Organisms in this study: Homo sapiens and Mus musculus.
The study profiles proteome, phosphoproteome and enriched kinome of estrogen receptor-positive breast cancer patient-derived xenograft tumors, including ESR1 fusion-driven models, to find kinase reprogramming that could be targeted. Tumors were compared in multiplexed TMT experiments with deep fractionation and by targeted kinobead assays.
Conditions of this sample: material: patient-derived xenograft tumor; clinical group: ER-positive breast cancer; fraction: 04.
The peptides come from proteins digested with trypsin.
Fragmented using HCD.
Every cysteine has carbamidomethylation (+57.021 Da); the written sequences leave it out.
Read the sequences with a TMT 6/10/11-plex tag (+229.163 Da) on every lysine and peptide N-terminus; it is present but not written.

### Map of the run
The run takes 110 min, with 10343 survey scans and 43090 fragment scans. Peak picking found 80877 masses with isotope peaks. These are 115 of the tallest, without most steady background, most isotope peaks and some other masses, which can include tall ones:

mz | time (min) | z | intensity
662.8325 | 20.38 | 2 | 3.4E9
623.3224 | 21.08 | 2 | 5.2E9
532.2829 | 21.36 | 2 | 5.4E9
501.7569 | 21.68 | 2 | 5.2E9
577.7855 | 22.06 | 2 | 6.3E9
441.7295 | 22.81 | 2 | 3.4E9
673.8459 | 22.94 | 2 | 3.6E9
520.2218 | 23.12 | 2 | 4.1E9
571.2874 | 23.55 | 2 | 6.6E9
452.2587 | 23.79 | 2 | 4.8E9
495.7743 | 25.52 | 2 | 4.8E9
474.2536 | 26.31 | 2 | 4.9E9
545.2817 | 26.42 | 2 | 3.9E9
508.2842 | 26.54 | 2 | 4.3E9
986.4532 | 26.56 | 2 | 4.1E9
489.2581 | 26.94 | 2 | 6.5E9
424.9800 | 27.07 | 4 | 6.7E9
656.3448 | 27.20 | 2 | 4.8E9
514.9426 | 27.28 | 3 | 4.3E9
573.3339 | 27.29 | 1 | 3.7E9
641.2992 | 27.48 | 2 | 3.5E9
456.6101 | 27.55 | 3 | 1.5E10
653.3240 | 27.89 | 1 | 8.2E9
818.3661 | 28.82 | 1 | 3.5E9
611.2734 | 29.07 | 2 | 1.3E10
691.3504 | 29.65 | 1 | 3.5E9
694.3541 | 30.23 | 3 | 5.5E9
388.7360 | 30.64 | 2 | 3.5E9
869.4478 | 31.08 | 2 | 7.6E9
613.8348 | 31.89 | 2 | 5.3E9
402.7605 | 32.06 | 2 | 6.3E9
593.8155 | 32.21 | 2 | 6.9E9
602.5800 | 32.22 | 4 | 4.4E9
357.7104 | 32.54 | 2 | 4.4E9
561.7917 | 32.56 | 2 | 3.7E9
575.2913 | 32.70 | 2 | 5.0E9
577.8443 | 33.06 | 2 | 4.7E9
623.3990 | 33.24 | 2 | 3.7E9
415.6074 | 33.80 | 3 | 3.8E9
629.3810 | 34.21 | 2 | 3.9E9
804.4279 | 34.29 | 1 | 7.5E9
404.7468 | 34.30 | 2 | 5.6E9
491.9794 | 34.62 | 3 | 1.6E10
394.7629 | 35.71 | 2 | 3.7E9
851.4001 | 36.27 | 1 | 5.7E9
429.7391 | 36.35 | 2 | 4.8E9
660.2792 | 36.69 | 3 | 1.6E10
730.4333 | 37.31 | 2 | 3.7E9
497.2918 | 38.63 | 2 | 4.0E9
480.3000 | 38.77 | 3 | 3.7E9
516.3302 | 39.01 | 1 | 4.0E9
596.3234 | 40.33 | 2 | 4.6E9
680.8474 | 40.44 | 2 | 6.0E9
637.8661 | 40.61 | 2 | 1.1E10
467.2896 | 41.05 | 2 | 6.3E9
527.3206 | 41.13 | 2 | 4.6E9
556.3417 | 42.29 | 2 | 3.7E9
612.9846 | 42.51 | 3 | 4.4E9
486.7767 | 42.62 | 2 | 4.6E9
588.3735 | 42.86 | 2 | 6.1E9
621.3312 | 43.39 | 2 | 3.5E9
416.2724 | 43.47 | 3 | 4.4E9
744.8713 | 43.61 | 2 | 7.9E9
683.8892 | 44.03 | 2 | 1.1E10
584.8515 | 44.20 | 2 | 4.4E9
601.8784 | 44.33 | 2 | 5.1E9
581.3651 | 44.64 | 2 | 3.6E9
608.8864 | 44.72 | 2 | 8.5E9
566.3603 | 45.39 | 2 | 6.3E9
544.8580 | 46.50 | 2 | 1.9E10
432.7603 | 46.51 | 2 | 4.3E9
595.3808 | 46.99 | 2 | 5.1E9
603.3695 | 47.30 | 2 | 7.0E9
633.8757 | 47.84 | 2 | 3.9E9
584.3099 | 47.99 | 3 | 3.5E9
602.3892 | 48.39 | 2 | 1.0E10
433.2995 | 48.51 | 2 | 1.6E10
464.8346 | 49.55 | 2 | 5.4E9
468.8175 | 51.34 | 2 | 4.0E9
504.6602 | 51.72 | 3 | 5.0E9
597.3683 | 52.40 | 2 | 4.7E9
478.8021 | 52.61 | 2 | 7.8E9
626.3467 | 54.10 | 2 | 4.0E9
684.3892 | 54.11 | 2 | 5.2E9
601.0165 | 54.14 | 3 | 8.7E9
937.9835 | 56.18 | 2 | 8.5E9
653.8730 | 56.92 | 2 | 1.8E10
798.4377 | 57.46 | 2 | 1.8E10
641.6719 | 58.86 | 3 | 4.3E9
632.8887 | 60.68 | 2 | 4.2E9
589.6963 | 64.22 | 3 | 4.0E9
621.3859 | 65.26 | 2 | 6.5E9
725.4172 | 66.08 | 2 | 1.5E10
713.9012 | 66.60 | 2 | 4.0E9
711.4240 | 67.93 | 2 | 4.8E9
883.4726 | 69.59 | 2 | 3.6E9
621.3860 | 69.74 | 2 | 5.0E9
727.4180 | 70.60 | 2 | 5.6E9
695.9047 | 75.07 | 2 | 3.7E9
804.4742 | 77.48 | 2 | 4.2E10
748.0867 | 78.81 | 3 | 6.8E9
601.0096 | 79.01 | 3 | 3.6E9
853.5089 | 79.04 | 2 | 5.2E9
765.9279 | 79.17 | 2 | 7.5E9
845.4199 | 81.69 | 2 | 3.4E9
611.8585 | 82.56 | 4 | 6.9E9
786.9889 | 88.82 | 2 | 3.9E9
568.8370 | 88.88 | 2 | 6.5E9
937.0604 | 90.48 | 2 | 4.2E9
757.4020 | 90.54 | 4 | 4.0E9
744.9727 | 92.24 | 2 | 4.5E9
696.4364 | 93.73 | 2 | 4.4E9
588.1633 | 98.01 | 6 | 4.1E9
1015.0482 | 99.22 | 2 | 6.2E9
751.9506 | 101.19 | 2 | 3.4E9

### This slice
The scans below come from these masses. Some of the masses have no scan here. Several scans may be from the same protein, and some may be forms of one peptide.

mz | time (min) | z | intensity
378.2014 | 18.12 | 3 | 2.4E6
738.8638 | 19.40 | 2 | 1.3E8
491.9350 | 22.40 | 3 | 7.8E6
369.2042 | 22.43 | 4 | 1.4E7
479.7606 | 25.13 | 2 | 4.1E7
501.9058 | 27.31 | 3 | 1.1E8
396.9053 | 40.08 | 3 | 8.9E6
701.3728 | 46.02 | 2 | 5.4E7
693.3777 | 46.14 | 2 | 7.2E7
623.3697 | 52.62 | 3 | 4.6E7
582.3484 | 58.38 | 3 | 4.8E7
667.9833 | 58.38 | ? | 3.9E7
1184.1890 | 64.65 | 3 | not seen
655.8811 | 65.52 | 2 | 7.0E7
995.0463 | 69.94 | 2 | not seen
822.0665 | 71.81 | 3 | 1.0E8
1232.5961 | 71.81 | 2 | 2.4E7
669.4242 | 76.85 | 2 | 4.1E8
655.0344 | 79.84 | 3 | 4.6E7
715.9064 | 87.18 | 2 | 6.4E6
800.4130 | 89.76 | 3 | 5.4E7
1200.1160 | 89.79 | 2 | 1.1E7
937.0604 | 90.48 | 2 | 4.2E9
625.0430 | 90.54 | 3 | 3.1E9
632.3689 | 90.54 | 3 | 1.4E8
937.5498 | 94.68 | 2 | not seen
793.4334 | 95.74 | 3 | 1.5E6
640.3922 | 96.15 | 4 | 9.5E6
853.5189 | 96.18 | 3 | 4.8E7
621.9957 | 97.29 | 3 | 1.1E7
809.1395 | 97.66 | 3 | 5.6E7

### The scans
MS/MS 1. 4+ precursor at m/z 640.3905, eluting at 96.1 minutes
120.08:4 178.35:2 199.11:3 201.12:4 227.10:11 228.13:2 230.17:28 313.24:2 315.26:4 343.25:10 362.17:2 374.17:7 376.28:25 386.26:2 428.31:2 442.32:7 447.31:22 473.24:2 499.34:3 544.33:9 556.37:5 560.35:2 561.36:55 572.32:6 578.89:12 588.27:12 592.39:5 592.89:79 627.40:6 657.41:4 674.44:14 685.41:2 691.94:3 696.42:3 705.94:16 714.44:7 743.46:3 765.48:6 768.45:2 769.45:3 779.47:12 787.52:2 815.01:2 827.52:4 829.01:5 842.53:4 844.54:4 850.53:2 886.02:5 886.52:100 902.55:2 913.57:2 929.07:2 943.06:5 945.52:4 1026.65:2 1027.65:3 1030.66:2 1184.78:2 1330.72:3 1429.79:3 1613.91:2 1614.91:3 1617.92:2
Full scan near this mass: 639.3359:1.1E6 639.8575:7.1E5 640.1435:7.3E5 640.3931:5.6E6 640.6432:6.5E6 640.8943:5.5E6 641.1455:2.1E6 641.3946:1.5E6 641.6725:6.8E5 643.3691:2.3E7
Best match: LVGGASLKPEFVDIINAK
ID confidence: firm, 99%
Other possibilities: n/a
Source protein: Triosephosphate isomerase (TPI1, P60174, Homo sapiens)
Matched peaks: b13(2+) 886.52, b8(2+) 592.89, y3 561.36, whole tag 230.17, y1 376.28, y2 447.31, b10(2+) 705.94, y4 674.44, internal-PEFVD 588.27, b11(2+) 779.47, internal-PE 227.10, b1 343.25, y3-NH3 544.33, b2 442.32, b6 714.44, internal-PEF 374.17, b5 627.40, b14(2+) 943.06, b12(2+) 829.01, b4 556.37, y4-NH3 657.41, imm(F) 120.08, a1 315.26, internal-SL 201.12, b7 827.52, internal-PE-CO 199.11, b6-H2O 696.42, b3 499.34, y6 902.55, b8 1184.78, internal-IN 228.13, internal-FVD 362.17, internal-PEFV 473.24, y5 787.52

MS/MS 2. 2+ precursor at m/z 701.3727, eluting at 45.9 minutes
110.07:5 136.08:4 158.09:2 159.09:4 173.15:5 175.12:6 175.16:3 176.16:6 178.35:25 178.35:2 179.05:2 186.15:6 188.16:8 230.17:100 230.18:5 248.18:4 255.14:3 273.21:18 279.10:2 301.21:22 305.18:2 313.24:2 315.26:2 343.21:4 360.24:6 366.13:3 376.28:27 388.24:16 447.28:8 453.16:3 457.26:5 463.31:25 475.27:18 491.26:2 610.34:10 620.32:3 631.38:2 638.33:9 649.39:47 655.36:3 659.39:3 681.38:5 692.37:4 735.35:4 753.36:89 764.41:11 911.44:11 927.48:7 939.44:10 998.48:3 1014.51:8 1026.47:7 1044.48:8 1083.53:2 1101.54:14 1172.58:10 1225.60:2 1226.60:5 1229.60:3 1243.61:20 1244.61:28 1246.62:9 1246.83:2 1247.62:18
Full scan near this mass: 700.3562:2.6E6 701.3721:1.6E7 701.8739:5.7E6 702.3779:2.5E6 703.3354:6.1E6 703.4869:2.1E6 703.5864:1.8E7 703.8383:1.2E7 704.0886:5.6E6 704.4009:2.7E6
Best match: ASSYDWSK
ID confidence: firm, 99%
Other possibilities: n/a
Source protein: mRNA export factor RAE1 (RAE1, P78406, Homo sapiens)
Matched peaks: whole tag 230.17, b5 753.36, y3 649.39, y1 376.28, y2 463.31, b1 301.21, b3 475.27, a1 273.21, b2 388.24, y7 1101.54, y4 764.41, a6 911.44, b6 939.44, a4 610.34, b4 638.33, a3 447.28, y6 1014.51, b7 1026.47, y5 927.48, a2 360.24, b3-H2O 457.26, imm(Y) 136.08, b5-H2O 735.35, precursor-H2O(2+) 692.37, imm(W) 159.09, internal-SSYD 453.16, b4-H2O 620.32, internal-SYD 366.13, a7 998.48, y7-H2O 1083.53, internal-YD 279.10, y3-H2O 631.38

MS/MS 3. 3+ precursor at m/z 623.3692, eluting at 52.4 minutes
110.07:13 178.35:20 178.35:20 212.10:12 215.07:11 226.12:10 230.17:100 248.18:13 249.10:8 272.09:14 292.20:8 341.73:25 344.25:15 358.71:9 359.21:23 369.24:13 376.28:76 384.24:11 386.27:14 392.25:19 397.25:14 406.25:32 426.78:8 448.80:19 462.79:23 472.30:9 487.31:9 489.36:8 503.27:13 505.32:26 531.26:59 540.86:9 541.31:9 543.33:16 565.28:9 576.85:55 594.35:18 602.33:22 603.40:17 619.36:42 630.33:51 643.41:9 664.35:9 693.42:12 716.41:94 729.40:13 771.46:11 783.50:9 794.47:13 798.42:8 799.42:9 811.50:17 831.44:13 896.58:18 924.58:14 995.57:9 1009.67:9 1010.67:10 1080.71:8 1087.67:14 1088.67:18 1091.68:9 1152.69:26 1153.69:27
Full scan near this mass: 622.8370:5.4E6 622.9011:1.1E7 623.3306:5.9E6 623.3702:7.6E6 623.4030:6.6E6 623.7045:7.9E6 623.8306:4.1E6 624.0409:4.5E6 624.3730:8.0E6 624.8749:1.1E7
Best match: RPQVTLLDPNEK
ID confidence: firm, 99%
Other possibilities: n/a
Source protein: NADH-cytochrome b5 reductase 1 (CYB5R1, Q9UHQ9, Homo sapiens)
Matched peaks: whole tag 230.17, y4 716.41, y1 376.28, b8(2+) 576.85, y3 619.36, b5(2+) 406.25, b8 isotope 1153.69, y2 505.32, b8 1152.69, b6(2+) 462.79, y3-NH3 602.33, b3-NH3 594.35, a6 896.58, b5 811.50, b5-H2O(2+) 397.25, b1 386.27, b6 924.58, b5-NH3 794.47, y5 831.44, internal-PN 212.10, b4-NH3 693.42, internal-PQ 226.12, y4(2+) 358.71, a5 783.50, y2-H2O 487.31

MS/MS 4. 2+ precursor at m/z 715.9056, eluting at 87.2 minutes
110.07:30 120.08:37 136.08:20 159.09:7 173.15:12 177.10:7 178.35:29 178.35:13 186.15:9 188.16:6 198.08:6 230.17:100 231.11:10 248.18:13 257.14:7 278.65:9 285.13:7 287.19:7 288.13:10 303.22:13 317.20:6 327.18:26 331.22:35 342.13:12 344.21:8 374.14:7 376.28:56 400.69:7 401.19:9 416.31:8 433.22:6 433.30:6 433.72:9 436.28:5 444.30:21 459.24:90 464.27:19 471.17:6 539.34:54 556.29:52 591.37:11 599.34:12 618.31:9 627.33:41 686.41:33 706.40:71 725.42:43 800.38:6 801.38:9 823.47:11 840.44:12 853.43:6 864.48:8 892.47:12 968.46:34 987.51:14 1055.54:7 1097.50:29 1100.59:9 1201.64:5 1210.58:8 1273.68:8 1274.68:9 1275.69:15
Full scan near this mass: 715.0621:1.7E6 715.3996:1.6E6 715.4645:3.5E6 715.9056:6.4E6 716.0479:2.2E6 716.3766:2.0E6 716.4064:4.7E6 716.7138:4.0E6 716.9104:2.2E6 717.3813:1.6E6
Best match: TLFDWYK
ID confidence: firm, 99%
Other possibilities: n/a
Source protein: Protein furry homolog (FRY, Q5TBA9, Homo sapiens)
Matched peaks: whole tag 230.17, b4 706.40, y1 376.28, y2 539.34, y3 725.42, imm(F) 120.08, b1 331.22, b2 444.30, imm(Y) 136.08, y5 987.51, a1 303.22, y4 840.44, b5 892.47, b3 591.37, y6 1100.59, a5 864.48, a2 416.31, imm(W) 159.09, b6 1055.54

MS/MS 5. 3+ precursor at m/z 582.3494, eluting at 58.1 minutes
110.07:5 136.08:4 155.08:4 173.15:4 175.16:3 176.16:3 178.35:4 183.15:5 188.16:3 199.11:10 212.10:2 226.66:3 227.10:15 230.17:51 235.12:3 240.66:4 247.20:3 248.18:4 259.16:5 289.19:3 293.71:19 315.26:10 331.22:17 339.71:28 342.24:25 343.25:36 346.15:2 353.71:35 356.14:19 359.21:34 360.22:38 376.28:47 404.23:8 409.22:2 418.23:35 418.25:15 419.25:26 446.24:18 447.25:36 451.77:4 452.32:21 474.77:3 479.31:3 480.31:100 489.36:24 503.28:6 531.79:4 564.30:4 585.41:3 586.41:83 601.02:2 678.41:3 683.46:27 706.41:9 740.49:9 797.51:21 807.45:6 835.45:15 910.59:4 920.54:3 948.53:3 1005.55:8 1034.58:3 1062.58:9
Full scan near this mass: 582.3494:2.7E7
Best match: LHPEELGGPPLK
ID confidence: firm, 99%
Other possibilities: n/a
Source protein: NGFI-A-binding protein 2 (NAB2, Q15742, Homo sapiens)
Matched peaks: b2 480.31, y3 586.41, whole tag 230.17, y1 376.28, b1 343.25, b4(2+) 353.71, b5(2+) 418.23, y4 683.46, y4(2+) 342.24, y2 489.36, y6 797.51, a2 452.32, y3(2+) 293.71, internal-PEE 356.14, internal-PE 227.10, b5 835.45, a1 315.26, internal-PE-CO 199.11, y5 740.49, b8 1062.58, b4 706.41, b7 1005.55, a5 807.45, b7(2+) 503.28, imm(H) 110.07, internal-GP 155.08, b2(2+) 240.66, y7 910.59, b8(2+) 531.79, internal-HP 235.12, a4 678.41, a6 920.54, b6(2+) 474.77, b3(2+) 289.19, b6 948.53, a8 1034.58, b5-H2O(2+) 409.22, internal-GGP 212.10

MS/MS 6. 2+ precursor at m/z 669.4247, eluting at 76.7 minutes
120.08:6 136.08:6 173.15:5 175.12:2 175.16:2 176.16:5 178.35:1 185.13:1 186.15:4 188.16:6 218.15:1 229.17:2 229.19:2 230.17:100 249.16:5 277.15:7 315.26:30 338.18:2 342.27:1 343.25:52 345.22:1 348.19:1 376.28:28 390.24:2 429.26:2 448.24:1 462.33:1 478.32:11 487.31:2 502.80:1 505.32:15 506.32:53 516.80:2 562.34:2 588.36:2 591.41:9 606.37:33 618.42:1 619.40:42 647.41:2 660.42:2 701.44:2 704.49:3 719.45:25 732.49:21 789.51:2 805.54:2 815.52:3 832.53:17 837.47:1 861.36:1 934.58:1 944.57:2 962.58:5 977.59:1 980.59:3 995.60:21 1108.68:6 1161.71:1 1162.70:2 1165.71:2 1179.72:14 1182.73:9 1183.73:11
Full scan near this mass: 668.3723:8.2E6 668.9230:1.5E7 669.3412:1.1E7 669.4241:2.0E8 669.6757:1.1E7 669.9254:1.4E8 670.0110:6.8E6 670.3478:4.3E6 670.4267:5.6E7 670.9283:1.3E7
Best match: LYLLTEK
ID confidence: firm, 99%
Other possibilities: n/a
Source protein: Thiopurine S-methyltransferase (TPMT, P51580, Homo sapiens)
Matched peaks: whole tag 230.17, b2 506.32, b1 343.25, b3 619.40, y3 606.37, a1 315.26, y1 376.28, y4 719.45, b4 732.49, y6 995.60, y5 832.53, y2 505.32, a2 478.32, a3 591.41, internal-YL 277.15, imm(Y) 136.08, b6 962.58, internal-YL-CO 249.16, a4 704.49, b5-H2O 815.52, b6-H2O 944.57, y2-H2O 487.31, y3-H2O 588.36, precursor-H2O(2+) 660.42, y4-H2O 701.44, internal-YLL 390.24, a6 934.58, y6-H2O 977.59

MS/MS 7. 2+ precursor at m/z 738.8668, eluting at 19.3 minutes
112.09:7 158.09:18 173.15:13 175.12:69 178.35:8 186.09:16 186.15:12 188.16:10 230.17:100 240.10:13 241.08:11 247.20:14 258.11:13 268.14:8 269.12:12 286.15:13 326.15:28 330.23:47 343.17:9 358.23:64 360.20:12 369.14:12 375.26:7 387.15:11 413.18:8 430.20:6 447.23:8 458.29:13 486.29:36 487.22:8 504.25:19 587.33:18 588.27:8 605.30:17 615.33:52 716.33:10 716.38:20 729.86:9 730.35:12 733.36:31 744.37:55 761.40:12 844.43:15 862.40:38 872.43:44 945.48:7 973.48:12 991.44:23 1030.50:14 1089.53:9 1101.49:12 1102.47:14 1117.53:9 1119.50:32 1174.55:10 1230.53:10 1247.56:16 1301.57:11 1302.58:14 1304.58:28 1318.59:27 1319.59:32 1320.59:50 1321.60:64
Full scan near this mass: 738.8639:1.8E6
Best match: QQEEQTGSGQR
ID confidence: firm, 99%
Other possibilities: n/a
Source protein: a variant or close relative of Ubiquitin-associated protein 2-like (UBAP2L, Q14157, Homo sapiens)
Matched peaks: whole tag 230.17, y1 175.12, b1 358.23, b4 744.37, b3 615.33, a1 330.23, b5 872.43, y8 862.40, b2 486.29, y10 1119.50, y7 733.36, y9 991.44, a4 716.38, y5 504.25, a3 587.33, y1-NH3 158.09, y6 605.30, internal-GQ 186.09, a5 844.43, b7 1030.50, y10-NH3 1102.47, internal-QE 258.11, a2 458.29, internal-QE-H2O 240.10, y2-NH3 286.15, internal-QEE-H2O 369.14, y3 360.20, y10-H2O 1101.49, b6 973.48, precursor-NH3(2+) 730.35, internal-QEE 387.15, b9 1174.55, y7-NH3 716.33, b8 1117.53, a8 1089.53, y3-NH3 343.17, precursor-H2O(2+) 729.86, y4 447.23, y6-NH3 588.27, y5-NH3 487.22, a6 945.48, imm(R-NH3) 112.09, y4-NH3 430.20

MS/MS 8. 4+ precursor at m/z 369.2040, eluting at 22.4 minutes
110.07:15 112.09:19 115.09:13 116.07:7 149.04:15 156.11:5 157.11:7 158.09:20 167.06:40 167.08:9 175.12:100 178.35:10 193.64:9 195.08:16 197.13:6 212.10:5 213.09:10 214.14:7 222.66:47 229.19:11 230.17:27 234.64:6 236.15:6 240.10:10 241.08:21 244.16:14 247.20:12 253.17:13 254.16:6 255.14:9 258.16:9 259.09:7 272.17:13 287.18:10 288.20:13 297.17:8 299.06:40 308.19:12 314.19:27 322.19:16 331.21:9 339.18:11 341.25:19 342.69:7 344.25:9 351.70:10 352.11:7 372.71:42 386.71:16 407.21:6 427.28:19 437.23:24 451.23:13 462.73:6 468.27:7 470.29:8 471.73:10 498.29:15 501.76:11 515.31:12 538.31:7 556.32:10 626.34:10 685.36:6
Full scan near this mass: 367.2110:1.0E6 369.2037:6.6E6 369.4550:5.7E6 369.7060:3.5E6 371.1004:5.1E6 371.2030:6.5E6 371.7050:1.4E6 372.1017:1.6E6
Best match: REQEEELRR
ID confidence: firm, 99%
Other possibilities: n/a
Source protein: Hepatoma-derived growth factor-related protein 2 (HDGFL2, Q7Z4V5, Homo sapiens)
Matched peaks: y1 175.12, y3(2+) 222.66, whole tag 230.17, y2-NH3 314.19, internal-EE-H2O 241.08, y1-NH3 158.09, imm(R-NH3) 112.09, y3-NH3 427.28, b4(2+) 386.71, b3(2+) 322.19, b2-NH3 498.29, b5(2+) 451.23, b2 515.31, y5(2+) 351.70, y7-NH3(2+) 471.73, y4-NH3 556.32, b3-NH3 626.34, y4(2+) 287.18, b2(2+) 258.16, b1(2+) 193.64, y3-NH3(2+) 214.14, y1-H2O 157.11, internal-EE 259.09, y5-H2O(2+) 342.69, y6-H2O(2+) 407.21, y5-NH3 685.36

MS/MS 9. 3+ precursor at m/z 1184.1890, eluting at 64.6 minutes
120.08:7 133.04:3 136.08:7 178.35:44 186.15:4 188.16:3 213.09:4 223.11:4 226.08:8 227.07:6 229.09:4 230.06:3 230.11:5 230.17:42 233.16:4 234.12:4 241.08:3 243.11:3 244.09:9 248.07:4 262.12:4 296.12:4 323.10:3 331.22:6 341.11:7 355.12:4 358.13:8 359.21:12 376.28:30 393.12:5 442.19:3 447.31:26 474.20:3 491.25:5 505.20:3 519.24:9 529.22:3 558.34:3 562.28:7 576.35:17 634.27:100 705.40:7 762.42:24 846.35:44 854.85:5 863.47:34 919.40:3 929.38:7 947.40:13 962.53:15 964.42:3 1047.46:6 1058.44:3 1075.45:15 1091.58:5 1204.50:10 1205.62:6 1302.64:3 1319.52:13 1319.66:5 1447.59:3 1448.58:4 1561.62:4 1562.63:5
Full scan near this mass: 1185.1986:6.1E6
Best match: ECDPDTQEDQNFICSYNNEVTGEEAK
ID confidence: firm, 99%
Other possibilities: n/a
Source protein: Protein TASOR 2 (TASOR2, Q5VWN6, Homo sapiens)
Matched peaks: b3 634.27, b5 846.35, whole tag 230.17, y6 863.47, y1 376.28, y2 447.31, y5 762.42, y3 576.35, y7 962.53, b7 1075.45, b6 947.40, b9 1319.52, b1 359.21, b8 1204.50, internal-DQ 244.09, b2 519.24, internal-DQN 358.13, imm(F) 120.08, b6-H2O 929.38, y4 705.40, imm(Y) 136.08, y9 1205.62, a7 1047.46, a1 331.22, y10 1319.66, y8 1091.58, internal-TQ 230.11, b11 isotope 1562.63, a2 491.25, internal-NF-CO 234.12, internal-NN 229.09, internal-NF 262.12, internal-CS 248.07, b11 1561.62, internal-DP 213.09, b10 isotope 1448.58, imm(C(cam)) 133.04, a6 919.40, y3-H2O 558.34, internal-QN 243.11, internal-PDTQ 442.19, internal-DQNF 505.20, b10 1447.59, y10-NH3 1302.64, internal-CS-H2O 230.06

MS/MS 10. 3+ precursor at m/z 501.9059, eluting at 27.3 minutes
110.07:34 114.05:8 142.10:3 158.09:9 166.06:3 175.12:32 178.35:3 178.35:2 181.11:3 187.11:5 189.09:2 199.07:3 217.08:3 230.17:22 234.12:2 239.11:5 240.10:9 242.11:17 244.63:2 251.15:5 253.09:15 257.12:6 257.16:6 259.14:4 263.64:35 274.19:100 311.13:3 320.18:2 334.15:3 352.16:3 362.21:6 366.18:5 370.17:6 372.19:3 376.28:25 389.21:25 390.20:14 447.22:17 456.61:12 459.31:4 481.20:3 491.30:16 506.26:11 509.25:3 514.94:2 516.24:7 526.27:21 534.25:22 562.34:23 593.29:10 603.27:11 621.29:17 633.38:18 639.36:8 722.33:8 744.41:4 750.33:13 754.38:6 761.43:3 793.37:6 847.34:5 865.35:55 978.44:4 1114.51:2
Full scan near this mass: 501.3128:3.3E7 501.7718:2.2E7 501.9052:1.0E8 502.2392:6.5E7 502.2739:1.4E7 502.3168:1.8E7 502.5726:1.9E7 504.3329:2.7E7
Best match: CGSSEDLHDVR
ID confidence: firm, 99%
Other possibilities: n/a
Source protein: a variant or close relative of Hepatoma-derived growth factor-related protein 2 (HDGFL2, Q7Z4V5, Homo sapiens)
Matched peaks: y2 274.19, b6 865.35, y4(2+) 263.64, imm(H) 110.07, y1 175.12, y3 389.21, b3 534.25, whole tag 230.17, y4 526.27, b2 447.22, b4 621.29, internal-HD 253.09, b1 390.20, b5 750.33, b4-H2O 603.27, a3 506.26, a4 593.29, y1-NH3 158.09, y5 639.36, a5 722.33, b3-H2O 516.24, a1 362.21, y2-NH3 257.16, y6 754.38, internal-LH 251.15, internal-DLH 366.18, b6-H2O 847.34, b7 978.44, internal-DLHD 481.20, internal-SE-H2O 199.07, y3-NH3 372.19, y4-NH3 509.25, internal-SE 217.08, internal-HDV 352.16, y5(2+) 320.18, y10 1114.51, internal-SE-CO 189.09

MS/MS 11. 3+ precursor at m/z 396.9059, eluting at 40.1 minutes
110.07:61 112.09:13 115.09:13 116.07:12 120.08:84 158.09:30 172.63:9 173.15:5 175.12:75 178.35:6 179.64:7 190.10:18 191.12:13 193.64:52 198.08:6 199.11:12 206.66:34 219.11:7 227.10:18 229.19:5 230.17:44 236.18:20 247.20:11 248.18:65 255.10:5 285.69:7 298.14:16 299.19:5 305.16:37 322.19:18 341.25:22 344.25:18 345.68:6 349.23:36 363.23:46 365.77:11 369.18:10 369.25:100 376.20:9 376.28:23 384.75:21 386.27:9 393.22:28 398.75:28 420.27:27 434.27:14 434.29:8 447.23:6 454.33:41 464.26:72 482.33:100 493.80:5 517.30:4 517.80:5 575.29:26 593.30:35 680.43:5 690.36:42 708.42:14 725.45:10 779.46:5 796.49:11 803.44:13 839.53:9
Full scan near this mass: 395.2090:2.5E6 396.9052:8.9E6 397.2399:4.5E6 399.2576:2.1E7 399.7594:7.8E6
Best match: RLPEAAFR
ID confidence: firm, 99%
Other possibilities: n/a
Source protein: Protein TASOR 2 (TASOR2, Q5VWN6, Homo sapiens)
Matched peaks: b2-NH3 482.33, imm(F) 120.08, y1 175.12, y4 464.26, b1(2+) 193.64, b4(2+) 363.23, whole tag 230.17, y6 690.36, y2-NH3 305.16, y5 593.30, y1-NH3 158.09, b5(2+) 398.75, y3 393.22, y5-H2O 575.29, internal-PE 227.10, y2 322.19, internal-PEA 298.14, b6(2+) 434.27, b4-NH3 708.42, internal-AF-CO 191.12, imm(R-NH3) 112.09, y7 803.44, internal-PE-CO 199.11, b5 796.49, b4 725.45, internal-PEAA 369.18, y3-NH3 376.20, b1 386.27, internal-AF 219.11, y6(2+) 345.68, y4-NH3 447.23, b5-NH3 779.46

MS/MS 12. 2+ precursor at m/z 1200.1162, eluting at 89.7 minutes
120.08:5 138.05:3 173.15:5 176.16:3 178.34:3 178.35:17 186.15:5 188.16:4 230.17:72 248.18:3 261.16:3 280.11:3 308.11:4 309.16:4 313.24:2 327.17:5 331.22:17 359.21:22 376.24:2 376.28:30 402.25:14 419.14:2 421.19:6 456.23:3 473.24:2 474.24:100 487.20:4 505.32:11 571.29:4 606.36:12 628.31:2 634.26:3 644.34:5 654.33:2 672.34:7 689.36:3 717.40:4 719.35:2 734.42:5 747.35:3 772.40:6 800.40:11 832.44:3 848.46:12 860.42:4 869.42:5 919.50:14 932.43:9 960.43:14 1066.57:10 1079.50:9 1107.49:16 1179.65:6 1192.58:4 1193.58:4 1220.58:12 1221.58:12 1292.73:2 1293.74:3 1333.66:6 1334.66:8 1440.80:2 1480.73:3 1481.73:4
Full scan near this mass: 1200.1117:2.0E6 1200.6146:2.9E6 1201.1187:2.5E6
Best match: EDPTQCFLLFANQTEK
ID confidence: firm, 99%
Other possibilities: n/a
Source protein: NADH-cytochrome b5 reductase 1 (CYB5R1, Q9UHQ9, Homo sapiens)
Matched peaks: b2 474.24, whole tag 230.17, y1 376.28, b1 359.21, a1 331.22, b7 1107.49, y6 919.50, b6 960.43, b8 isotope 1221.58, y3 606.36, b8 1220.58, y5 848.46, b5 800.40, y2 505.32, y7 1066.57, a6 932.43, a7 1079.50, b9 isotope 1334.66, b4 672.34, y8 1179.65, a5 772.40, internal-CFL 421.19, b9 1333.66, y4 734.42, imm(F) 120.08, internal-PTQ 327.17, a4 644.34, internal-PTQC 487.20, b3 571.29, a8 isotope 1193.58, y4-NH3 717.40, internal-PTQ-H2O 309.16, internal-CF 308.11, a8 1192.58, b10 isotope 1481.73, internal-PTQCF 634.26, internal-PTQCFL 747.35, internal-FL 261.16, b2-H2O 456.23, b10 1480.73, y9 isotope 1293.74, internal-CF-CO 280.11, y9 1292.73, b4-H2O 654.33

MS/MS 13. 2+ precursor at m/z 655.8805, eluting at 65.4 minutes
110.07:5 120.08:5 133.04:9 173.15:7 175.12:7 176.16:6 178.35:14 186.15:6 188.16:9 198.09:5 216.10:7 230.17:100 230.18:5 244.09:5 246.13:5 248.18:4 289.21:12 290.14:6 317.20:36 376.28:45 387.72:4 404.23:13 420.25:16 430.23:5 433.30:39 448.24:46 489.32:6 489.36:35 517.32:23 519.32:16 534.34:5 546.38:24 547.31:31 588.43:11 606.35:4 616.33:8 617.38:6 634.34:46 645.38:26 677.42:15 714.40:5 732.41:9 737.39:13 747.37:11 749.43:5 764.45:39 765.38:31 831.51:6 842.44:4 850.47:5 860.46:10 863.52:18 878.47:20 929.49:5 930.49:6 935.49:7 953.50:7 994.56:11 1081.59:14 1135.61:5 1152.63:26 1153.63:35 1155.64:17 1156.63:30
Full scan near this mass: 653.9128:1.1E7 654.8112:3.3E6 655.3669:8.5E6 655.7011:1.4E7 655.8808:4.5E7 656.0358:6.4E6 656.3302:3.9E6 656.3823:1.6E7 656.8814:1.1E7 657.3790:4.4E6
Best match: SMVSMLGK
ID confidence: firm, 99%
Other possibilities: n/a
Source protein: Ubiquitin-associated protein 2-like (UBAP2L, Q14157, Homo sapiens)
Matched peaks: whole tag 230.17, b4 634.34, b2 448.24, y1 376.28, y5 764.45, y2 433.30, b1 317.20, b3 547.31, b5 765.38, y3 546.38, b6 878.47, y6 863.52, a3 519.32, a2 420.25, y4 677.42, a5 737.39, a1 289.21, b5-H2O 747.37, y7 994.56, b4-H2O 616.33, b7 935.49, a6 850.47, b2-H2O 430.23, a4 606.35

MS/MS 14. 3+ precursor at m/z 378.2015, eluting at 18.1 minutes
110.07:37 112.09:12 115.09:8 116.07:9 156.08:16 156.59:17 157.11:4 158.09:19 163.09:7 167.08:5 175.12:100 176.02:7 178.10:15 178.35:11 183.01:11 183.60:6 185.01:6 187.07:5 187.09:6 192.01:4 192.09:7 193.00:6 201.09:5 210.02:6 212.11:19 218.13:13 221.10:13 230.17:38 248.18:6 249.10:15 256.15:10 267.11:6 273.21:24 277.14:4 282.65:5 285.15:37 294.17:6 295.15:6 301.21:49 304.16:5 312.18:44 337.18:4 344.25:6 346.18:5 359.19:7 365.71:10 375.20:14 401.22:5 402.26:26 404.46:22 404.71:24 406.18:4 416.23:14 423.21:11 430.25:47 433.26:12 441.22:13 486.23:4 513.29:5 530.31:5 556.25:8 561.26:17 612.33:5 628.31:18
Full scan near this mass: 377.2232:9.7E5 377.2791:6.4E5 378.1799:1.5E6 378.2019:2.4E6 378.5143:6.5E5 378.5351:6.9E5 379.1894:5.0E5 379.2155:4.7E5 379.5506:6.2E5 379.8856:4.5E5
Best match: ADRGEAER
ID confidence: firm, 99%
Other possibilities: n/a
Source protein: Hepatoma-derived growth factor-related protein 2 (HDGFL2, Q7Z4V5, Homo sapiens)
Matched peaks: y1 175.12, b1 301.21, whole tag 230.17, a1 273.21, y1-NH3 158.09, y5 561.26, y3 375.20, b2 416.23, imm(R-NH3) 112.09, y6(2+) 359.19, b4-NH3 612.33, y2 304.16, y1-H2O 157.11, y4-H2O 486.23

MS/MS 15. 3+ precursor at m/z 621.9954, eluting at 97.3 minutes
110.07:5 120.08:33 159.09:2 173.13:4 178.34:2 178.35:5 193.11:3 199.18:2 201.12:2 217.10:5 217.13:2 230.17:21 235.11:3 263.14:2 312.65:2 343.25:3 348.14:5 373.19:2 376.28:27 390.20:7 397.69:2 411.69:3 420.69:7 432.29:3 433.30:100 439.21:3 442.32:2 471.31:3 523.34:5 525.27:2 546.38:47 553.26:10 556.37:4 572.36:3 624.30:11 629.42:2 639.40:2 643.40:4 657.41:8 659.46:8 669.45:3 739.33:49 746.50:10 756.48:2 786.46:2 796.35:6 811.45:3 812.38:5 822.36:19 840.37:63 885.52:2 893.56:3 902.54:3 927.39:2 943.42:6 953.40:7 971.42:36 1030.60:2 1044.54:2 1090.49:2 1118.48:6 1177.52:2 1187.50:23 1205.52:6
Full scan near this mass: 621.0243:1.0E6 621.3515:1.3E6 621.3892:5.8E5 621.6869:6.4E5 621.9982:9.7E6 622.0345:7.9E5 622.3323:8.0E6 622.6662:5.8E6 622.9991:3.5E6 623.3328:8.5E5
Best match: CYADTMFSLLGK
ID confidence: firm, 99%
Other possibilities: n/a
Source protein: Thiopurine S-methyltransferase (TPMT, P51580, Homo sapiens)
Matched peaks: y2 433.30, b5 840.37, b4 739.33, y3 546.38, b6 971.42, imm(F) 120.08, y1 376.28, b8-H2O 1187.50, whole tag 230.17, b5-H2O 822.36, b3 624.30, b2 553.26, y5 746.50, y4 659.46, b6-H2O 953.40, b1 390.20, a6 943.42, b7 1118.48, b8 1205.52, a5 812.38, internal-SL-CO 173.13, internal-YA 235.11, y6 893.56, internal-SL 201.12, a7 1090.49, a2 525.27, a8 1177.52

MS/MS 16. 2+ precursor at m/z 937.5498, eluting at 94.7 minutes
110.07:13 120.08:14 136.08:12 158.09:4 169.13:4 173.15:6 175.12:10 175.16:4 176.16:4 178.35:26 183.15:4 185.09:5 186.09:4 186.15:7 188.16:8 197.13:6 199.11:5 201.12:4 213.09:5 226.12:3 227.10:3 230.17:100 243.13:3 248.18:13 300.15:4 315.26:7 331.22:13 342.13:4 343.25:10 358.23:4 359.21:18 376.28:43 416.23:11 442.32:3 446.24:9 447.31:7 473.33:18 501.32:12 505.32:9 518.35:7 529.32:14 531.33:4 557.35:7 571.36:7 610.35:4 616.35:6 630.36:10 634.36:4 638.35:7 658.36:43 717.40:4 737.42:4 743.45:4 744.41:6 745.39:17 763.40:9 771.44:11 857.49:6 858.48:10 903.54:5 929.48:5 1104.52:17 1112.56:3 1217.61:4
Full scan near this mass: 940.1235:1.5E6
Best match: Q(deam)SLGELIGTLNAAK
ID confidence: firm, 99%
Other possibilities: n/a
Source protein: Triosephosphate isomerase (TPI1, P60174, Homo sapiens)
Matched peaks: whole tag 230.17, y1 376.28, b1 359.21, b5 745.39, a1 331.22, y3-NH3 501.32, b6 858.48, b2 446.24, y2 447.31, y3 518.35, b4 616.35, y7 903.54, internal-LGE 300.15, a5 717.40, a3 531.33

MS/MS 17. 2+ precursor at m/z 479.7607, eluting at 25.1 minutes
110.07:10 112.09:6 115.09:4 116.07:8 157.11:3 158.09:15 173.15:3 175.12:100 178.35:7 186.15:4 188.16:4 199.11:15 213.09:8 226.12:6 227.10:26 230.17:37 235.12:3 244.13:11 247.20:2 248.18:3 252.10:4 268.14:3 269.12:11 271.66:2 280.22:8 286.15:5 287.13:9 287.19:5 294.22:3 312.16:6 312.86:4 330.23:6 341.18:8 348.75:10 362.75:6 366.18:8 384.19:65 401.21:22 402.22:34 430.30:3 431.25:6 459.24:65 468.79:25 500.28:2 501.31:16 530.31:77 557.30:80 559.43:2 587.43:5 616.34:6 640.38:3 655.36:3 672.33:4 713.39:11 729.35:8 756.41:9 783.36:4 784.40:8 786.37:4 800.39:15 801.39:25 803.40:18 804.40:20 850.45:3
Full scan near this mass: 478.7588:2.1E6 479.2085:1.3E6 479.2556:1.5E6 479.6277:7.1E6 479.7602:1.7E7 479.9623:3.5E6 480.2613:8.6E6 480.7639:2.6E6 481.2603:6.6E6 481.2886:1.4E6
Best match: GDGVPER
ID confidence: firm, 99%
Other possibilities: n/a
Source protein: Chromatin assembly factor 1 subunit A (CHAF1A, Q13111, Homo sapiens)
Matched peaks: y1 175.12, y5 557.30, b3 459.24, y3-NH3 384.19, whole tag 230.17, b2 402.22, internal-PE 227.10, y3 401.21, y1-NH3 158.09, internal-PE-CO 199.11, a6 756.41, y2-NH3 287.13, b6 784.40, imm(R-NH3) 112.09, a3 431.25, b1 287.19, y2-H2O 286.15, y6 672.33, b5 655.36, y1-H2O 157.11, y4 500.28

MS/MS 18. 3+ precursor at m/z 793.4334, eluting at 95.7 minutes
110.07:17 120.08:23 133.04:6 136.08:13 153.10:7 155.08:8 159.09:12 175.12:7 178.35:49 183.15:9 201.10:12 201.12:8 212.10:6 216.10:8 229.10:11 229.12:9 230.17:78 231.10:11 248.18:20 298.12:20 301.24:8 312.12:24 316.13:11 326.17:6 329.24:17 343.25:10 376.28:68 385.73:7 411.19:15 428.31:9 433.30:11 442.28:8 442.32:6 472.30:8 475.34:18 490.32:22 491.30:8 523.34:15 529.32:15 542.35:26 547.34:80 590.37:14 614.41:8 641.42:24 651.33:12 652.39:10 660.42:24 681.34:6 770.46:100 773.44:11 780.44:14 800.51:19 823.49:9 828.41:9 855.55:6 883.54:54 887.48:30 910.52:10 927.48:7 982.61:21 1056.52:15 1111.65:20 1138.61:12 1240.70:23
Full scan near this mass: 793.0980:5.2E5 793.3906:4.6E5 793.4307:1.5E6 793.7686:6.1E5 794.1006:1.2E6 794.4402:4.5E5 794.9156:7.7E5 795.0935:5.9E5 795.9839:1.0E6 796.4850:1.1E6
Best match: VVNVEIVEEPMSYIGGGK
ID confidence: good, 90%
Other possibilities: n/a
Source protein: Synemin (Synm, Q70IV5, Mus musculus)
Matched peaks: b5 770.46, y4 547.34, whole tag 230.17, y1 376.28, b6 883.54, b3 542.35, y5 660.42, b4 641.42, b9 1240.70, y3 490.32, b7 982.61, internal-PMS-H2O 298.12, b8 1111.65, b1 329.24, imm(Y) 136.08, y9 1138.61, internal-PM-CO 201.10, y2 433.30, internal-PMS 316.13, internal-PM 229.10, y7 910.52, internal-VE 229.12, y6 823.49, b2 428.31, internal-VE-CO 201.12, a1 301.24, a6 855.55

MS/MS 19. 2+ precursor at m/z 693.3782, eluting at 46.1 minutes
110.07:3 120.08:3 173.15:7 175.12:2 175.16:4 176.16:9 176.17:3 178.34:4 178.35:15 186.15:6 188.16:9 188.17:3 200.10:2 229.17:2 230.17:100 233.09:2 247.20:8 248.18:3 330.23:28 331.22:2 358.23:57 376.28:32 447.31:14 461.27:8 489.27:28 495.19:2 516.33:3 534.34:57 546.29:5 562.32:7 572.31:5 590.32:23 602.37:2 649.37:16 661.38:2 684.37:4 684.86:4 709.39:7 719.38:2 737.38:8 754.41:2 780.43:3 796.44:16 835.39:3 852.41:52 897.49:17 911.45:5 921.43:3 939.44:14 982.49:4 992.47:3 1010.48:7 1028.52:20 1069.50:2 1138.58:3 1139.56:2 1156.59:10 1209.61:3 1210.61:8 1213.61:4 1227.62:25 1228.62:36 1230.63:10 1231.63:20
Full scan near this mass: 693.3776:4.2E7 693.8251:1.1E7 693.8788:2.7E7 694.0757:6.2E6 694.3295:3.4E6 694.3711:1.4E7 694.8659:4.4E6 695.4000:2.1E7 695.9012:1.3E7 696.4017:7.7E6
Best match: QMFESSAK
ID confidence: good, 95%
Other possibilities: n/a
Source protein: Inhibitor of carbonic anhydrase (Inhca, Q9DBD0, Mus musculus)
Matched peaks: whole tag 230.17, b1 358.23, y3 534.34, b5 852.41, y1 376.28, a1 330.23, b2 489.27, y7 1028.52, y6 897.49, y2 447.31, b6 939.44, a2 461.27, b7 1010.48, a6 911.45, a7 982.49, precursor-H2O(2+) 684.37, precursor-NH3(2+) 684.86, b5-NH3 835.39, b6-H2O 921.43, imm(F) 120.08, y3-H2O 516.33, b7-H2O 992.47, internal-MFES 495.19

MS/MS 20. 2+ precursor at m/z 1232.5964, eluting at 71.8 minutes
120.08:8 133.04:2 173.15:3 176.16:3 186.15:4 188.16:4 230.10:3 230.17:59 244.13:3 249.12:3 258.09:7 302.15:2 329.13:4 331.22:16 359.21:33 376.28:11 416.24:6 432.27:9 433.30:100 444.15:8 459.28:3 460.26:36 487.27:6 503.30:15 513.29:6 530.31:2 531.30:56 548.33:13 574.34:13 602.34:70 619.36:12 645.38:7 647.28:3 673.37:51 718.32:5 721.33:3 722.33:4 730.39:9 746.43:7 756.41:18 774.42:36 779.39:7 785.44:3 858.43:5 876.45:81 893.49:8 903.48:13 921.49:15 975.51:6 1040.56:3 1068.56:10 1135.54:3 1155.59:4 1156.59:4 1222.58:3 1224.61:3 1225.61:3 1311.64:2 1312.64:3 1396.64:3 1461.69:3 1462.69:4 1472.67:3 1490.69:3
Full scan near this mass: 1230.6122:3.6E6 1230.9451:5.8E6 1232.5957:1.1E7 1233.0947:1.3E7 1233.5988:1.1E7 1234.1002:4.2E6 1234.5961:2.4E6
Best match: ETAAATFFSSSCVPCADGK
ID confidence: firm, 99%
Other possibilities: n/a
Source protein: Inhibitor of carbonic anhydrase (Inhca, Q9DBD0, Mus musculus)
Matched peaks: y2 433.30, y6 876.45, b4 602.34, whole tag 230.17, b3 531.30, b5 673.37, b2 460.26, b6 774.42, b1 359.21, b6-H2O 756.41, a1 331.22, a3 503.30, b7 921.49, y3 548.33, b7-H2O 903.48, a4 574.34, y4 619.36, y1 376.28, b8 1068.56, a2 432.27, internal-PCAD 444.15, imm(F) 120.08, a7 893.49, y5 779.39, a6 746.43, a5 645.38, internal-PC 258.09, y7 975.51, b3-H2O 513.29, y6-H2O 858.43, b9 isotope 1156.59, b9 1155.59, internal-PCA 329.13, a8 1040.56, y9 1222.58, internal-TF 249.12, y11 1396.64, b10-H2O isotope 1225.61, y8 1135.54, b11-H2O isotope 1312.64, b10-H2O 1224.61, internal-PC-CO 230.10, internal-TAA 244.13, imm(C(cam)) 133.04, y3-H2O 530.31, b11-H2O 1311.64

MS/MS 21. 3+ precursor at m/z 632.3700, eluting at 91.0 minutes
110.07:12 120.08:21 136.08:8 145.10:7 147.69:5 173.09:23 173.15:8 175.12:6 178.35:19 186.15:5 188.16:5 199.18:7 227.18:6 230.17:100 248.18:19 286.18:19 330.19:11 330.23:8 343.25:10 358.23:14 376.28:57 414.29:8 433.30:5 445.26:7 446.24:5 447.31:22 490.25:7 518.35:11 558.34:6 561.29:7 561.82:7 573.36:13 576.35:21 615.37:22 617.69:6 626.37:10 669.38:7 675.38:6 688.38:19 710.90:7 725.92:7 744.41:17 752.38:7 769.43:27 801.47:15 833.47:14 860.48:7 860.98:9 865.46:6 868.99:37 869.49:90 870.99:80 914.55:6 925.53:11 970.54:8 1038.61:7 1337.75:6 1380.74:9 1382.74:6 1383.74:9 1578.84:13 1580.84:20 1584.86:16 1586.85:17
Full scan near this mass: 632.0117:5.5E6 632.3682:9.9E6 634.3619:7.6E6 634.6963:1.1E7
Best match: unknown

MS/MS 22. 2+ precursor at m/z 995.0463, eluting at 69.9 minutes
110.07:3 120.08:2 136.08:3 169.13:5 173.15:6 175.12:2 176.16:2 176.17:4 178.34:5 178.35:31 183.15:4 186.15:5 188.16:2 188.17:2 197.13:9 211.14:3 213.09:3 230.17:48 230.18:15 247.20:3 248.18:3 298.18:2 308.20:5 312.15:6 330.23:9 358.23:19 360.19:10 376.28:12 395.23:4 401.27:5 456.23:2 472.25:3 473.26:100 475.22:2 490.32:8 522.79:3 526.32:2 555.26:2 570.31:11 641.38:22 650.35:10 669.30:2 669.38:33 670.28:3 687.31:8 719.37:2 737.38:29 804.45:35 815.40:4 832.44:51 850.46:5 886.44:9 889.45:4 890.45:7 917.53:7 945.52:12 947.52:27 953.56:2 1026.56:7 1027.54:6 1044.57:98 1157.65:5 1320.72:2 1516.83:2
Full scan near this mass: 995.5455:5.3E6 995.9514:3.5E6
Best match: QDPVYIPPISCNK
ID confidence: firm, 99%
Other possibilities: n/a
Source protein: Plakophilin-1 (PKP1, Q13835, Homo sapiens)
Matched peaks: b2 473.26, y7 1044.57, b5 832.44, whole tag 230.17, a5 804.45, b4 669.38, y4 737.38, y6 947.52, a4 641.38, b1 358.23, b6 945.52, y1 376.28, b3 570.31, y3 650.35, internal-PVY 360.19, a1 330.23, internal-PV 197.13, y2 490.32, y7-H2O 1026.56, a6 917.53, internal-DPV 312.15, y7-NH3 1027.54, y5 850.46, internal-IPP 308.20, internal-PV-CO 169.13, y8 1157.65, internal-PPIS 395.23, internal-IP-CO 183.15, imm(Y) 136.08, y7(2+) 522.79, internal-IP 211.14, internal-DP 213.09, internal-PIS 298.18, internal-DPVY 475.22, y4-H2O 719.37, internal-PPISC 555.26, internal-PPISCN 669.30, b2-NH3 456.23, y11 1516.83, y9 1320.72

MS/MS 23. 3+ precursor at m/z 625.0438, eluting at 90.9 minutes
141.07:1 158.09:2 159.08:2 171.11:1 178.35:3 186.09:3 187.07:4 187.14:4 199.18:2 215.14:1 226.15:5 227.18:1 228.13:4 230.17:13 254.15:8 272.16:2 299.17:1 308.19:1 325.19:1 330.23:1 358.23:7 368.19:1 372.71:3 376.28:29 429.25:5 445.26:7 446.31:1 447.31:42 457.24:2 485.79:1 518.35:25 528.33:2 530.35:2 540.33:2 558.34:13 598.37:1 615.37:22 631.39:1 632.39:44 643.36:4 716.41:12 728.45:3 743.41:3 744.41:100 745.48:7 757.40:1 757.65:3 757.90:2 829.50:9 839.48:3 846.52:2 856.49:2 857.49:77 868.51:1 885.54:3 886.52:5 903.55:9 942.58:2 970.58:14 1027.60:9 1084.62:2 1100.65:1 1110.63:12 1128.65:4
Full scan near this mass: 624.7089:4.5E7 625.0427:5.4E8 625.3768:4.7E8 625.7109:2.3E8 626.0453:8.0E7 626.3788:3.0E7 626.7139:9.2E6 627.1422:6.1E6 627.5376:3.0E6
Compared with scan 16, the neutral mass is about 0.98 Da lighter. Recurring here: scan 16's y1, y2, y3 and y7. Moved by the same mass: scan 16's b1 to 358.23, b2 to 445.26, b4 to 615.37, b5 to 744.41, b6 to 857.49.
Best match: QSLGELIGTLNAAK
ID confidence: firm, 99%
Other possibilities: n/a
Source protein: Triosephosphate isomerase (TPI1, P60174, Homo sapiens)
Matched peaks: b5 744.41, b6 857.49, y4 632.39, y2 447.31, y1 376.28, y3 518.35, b4 615.37, b7 970.58, whole tag 230.17, b3 558.34, a5 716.41, b9-H2O 1110.63, y6-NH3 829.50, y7 903.55, b8 1027.60, internal-IGT-H2O 254.15, b1 358.23, b2 445.26, y5 745.48, y7-NH3 886.52, internal-GE 187.07, b9 1128.65, internal-LN 228.13, internal-TL-CO 187.14, y5-NH3 728.45, y7-H2O 885.54, b6-H2O 839.48, internal-NA 186.09, y6 846.52, internal-GT 159.08, a3 530.35, a7 942.58, b3-H2O 540.33, internal-NA-CO 158.09, internal-IGT 272.16, internal-LI-CO 199.18, a1 330.23, internal-TL 215.14, y4-NH3(2+) 308.19, a9 1100.65, internal-LNA 299.17, internal-LG 171.11, internal-GT-H2O 141.07, internal-LI 227.18

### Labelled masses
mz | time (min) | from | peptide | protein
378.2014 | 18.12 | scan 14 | ADRGEAER | HDGFL2
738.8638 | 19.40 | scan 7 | QQEEQTGSGQR | a variant or close relative of UBAP2L
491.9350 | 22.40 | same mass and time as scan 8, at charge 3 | REQEEELRR | HDGFL2
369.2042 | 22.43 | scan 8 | REQEEELRR | HDGFL2
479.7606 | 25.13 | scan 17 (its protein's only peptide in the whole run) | GDGVPER | CHAF1A (rests on one peptide)
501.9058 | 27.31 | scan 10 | CGSSEDLHDVR | a variant or close relative of HDGFL2
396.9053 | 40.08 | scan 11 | RLPEAAFR | TASOR2
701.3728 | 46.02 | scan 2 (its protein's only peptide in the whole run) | ASSYDWSK | RAE1 (rests on one peptide)
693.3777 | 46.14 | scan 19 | QMFESSAK | Inhca
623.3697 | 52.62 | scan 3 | RPQVTLLDPNEK | CYB5R1
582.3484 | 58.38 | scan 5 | LHPEELGGPPLK | NAB2
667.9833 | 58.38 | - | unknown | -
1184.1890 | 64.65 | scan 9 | ECDPDTQEDQNFICSYNNEVTGEEAK | TASOR2
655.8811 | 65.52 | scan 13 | SMVSMLGK | UBAP2L
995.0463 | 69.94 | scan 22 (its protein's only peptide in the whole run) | QDPVYIPPISCNK | PKP1 (rests on one peptide)
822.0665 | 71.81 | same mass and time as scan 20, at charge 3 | ETAAATFFSSSCVPCADGK | Inhca
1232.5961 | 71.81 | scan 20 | ETAAATFFSSSCVPCADGK | Inhca
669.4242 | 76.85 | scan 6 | LYLLTEK | TPMT
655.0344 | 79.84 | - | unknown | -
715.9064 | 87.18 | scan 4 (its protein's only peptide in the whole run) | TLFDWYK | FRY (rests on one peptide)
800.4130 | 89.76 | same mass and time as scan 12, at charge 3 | EDPTQCFLLFANQTEK | CYB5R1
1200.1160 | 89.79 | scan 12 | EDPTQCFLLFANQTEK | CYB5R1
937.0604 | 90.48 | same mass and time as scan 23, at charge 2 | QSLGELIGTLNAAK | TPI1
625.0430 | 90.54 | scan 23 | QSLGELIGTLNAAK | TPI1
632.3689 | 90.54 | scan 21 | unknown | -
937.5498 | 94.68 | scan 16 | Q(deam)SLGELIGTLNAAK | TPI1
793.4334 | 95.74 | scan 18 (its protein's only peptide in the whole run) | VVNVEIVEEPMSYIGGGK | Synm (rests on one peptide)
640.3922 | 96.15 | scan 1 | LVGGASLKPEFVDIINAK | TPI1
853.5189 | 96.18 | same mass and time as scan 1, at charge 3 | LVGGASLKPEFVDIINAK | TPI1
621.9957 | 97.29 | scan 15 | CYADTMFSLLGK | TPMT
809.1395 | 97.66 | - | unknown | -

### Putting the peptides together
- Scans 1, 16 and 23: 2 peptides of Triosephosphate isomerase (TPI1, P60174, Homo sapiens). These scans cover residues 20-33 and 231-248 of its 249 residues.
- Scans 3 and 12: 2 peptides of NADH-cytochrome b5 reductase 1 (CYB5R1, Q9UHQ9, Homo sapiens). These scans cover residues 35-46 and 203-218 of its 305 residues.
- Scans 6 and 15: 2 peptides of Thiopurine S-methyltransferase (TPMT, P51580, Homo sapiens). These scans cover residues 165-176 and 239-245 of its 245 residues.
- Scans 7 and 13: 2 peptides of Ubiquitin-associated protein 2-like (UBAP2L, Q14157, Homo sapiens) or of its close relatives.
- Scans 8, 10 and 14: 3 peptides of Hepatoma-derived growth factor-related protein 2 (HDGFL2, Q7Z4V5, Homo sapiens) or of its close relatives.
- Scans 9 and 11: 2 peptides of Protein TASOR 2 (TASOR2, Q5VWN6, Homo sapiens). These scans cover residues 67-74 and 901-926 of its 2430 residues.
- Scans 19 and 20: 2 peptides of Inhibitor of carbonic anhydrase (Inhca, Q9DBD0, Mus musculus). These scans cover residues 161-179 and 641-648 of its 700 residues.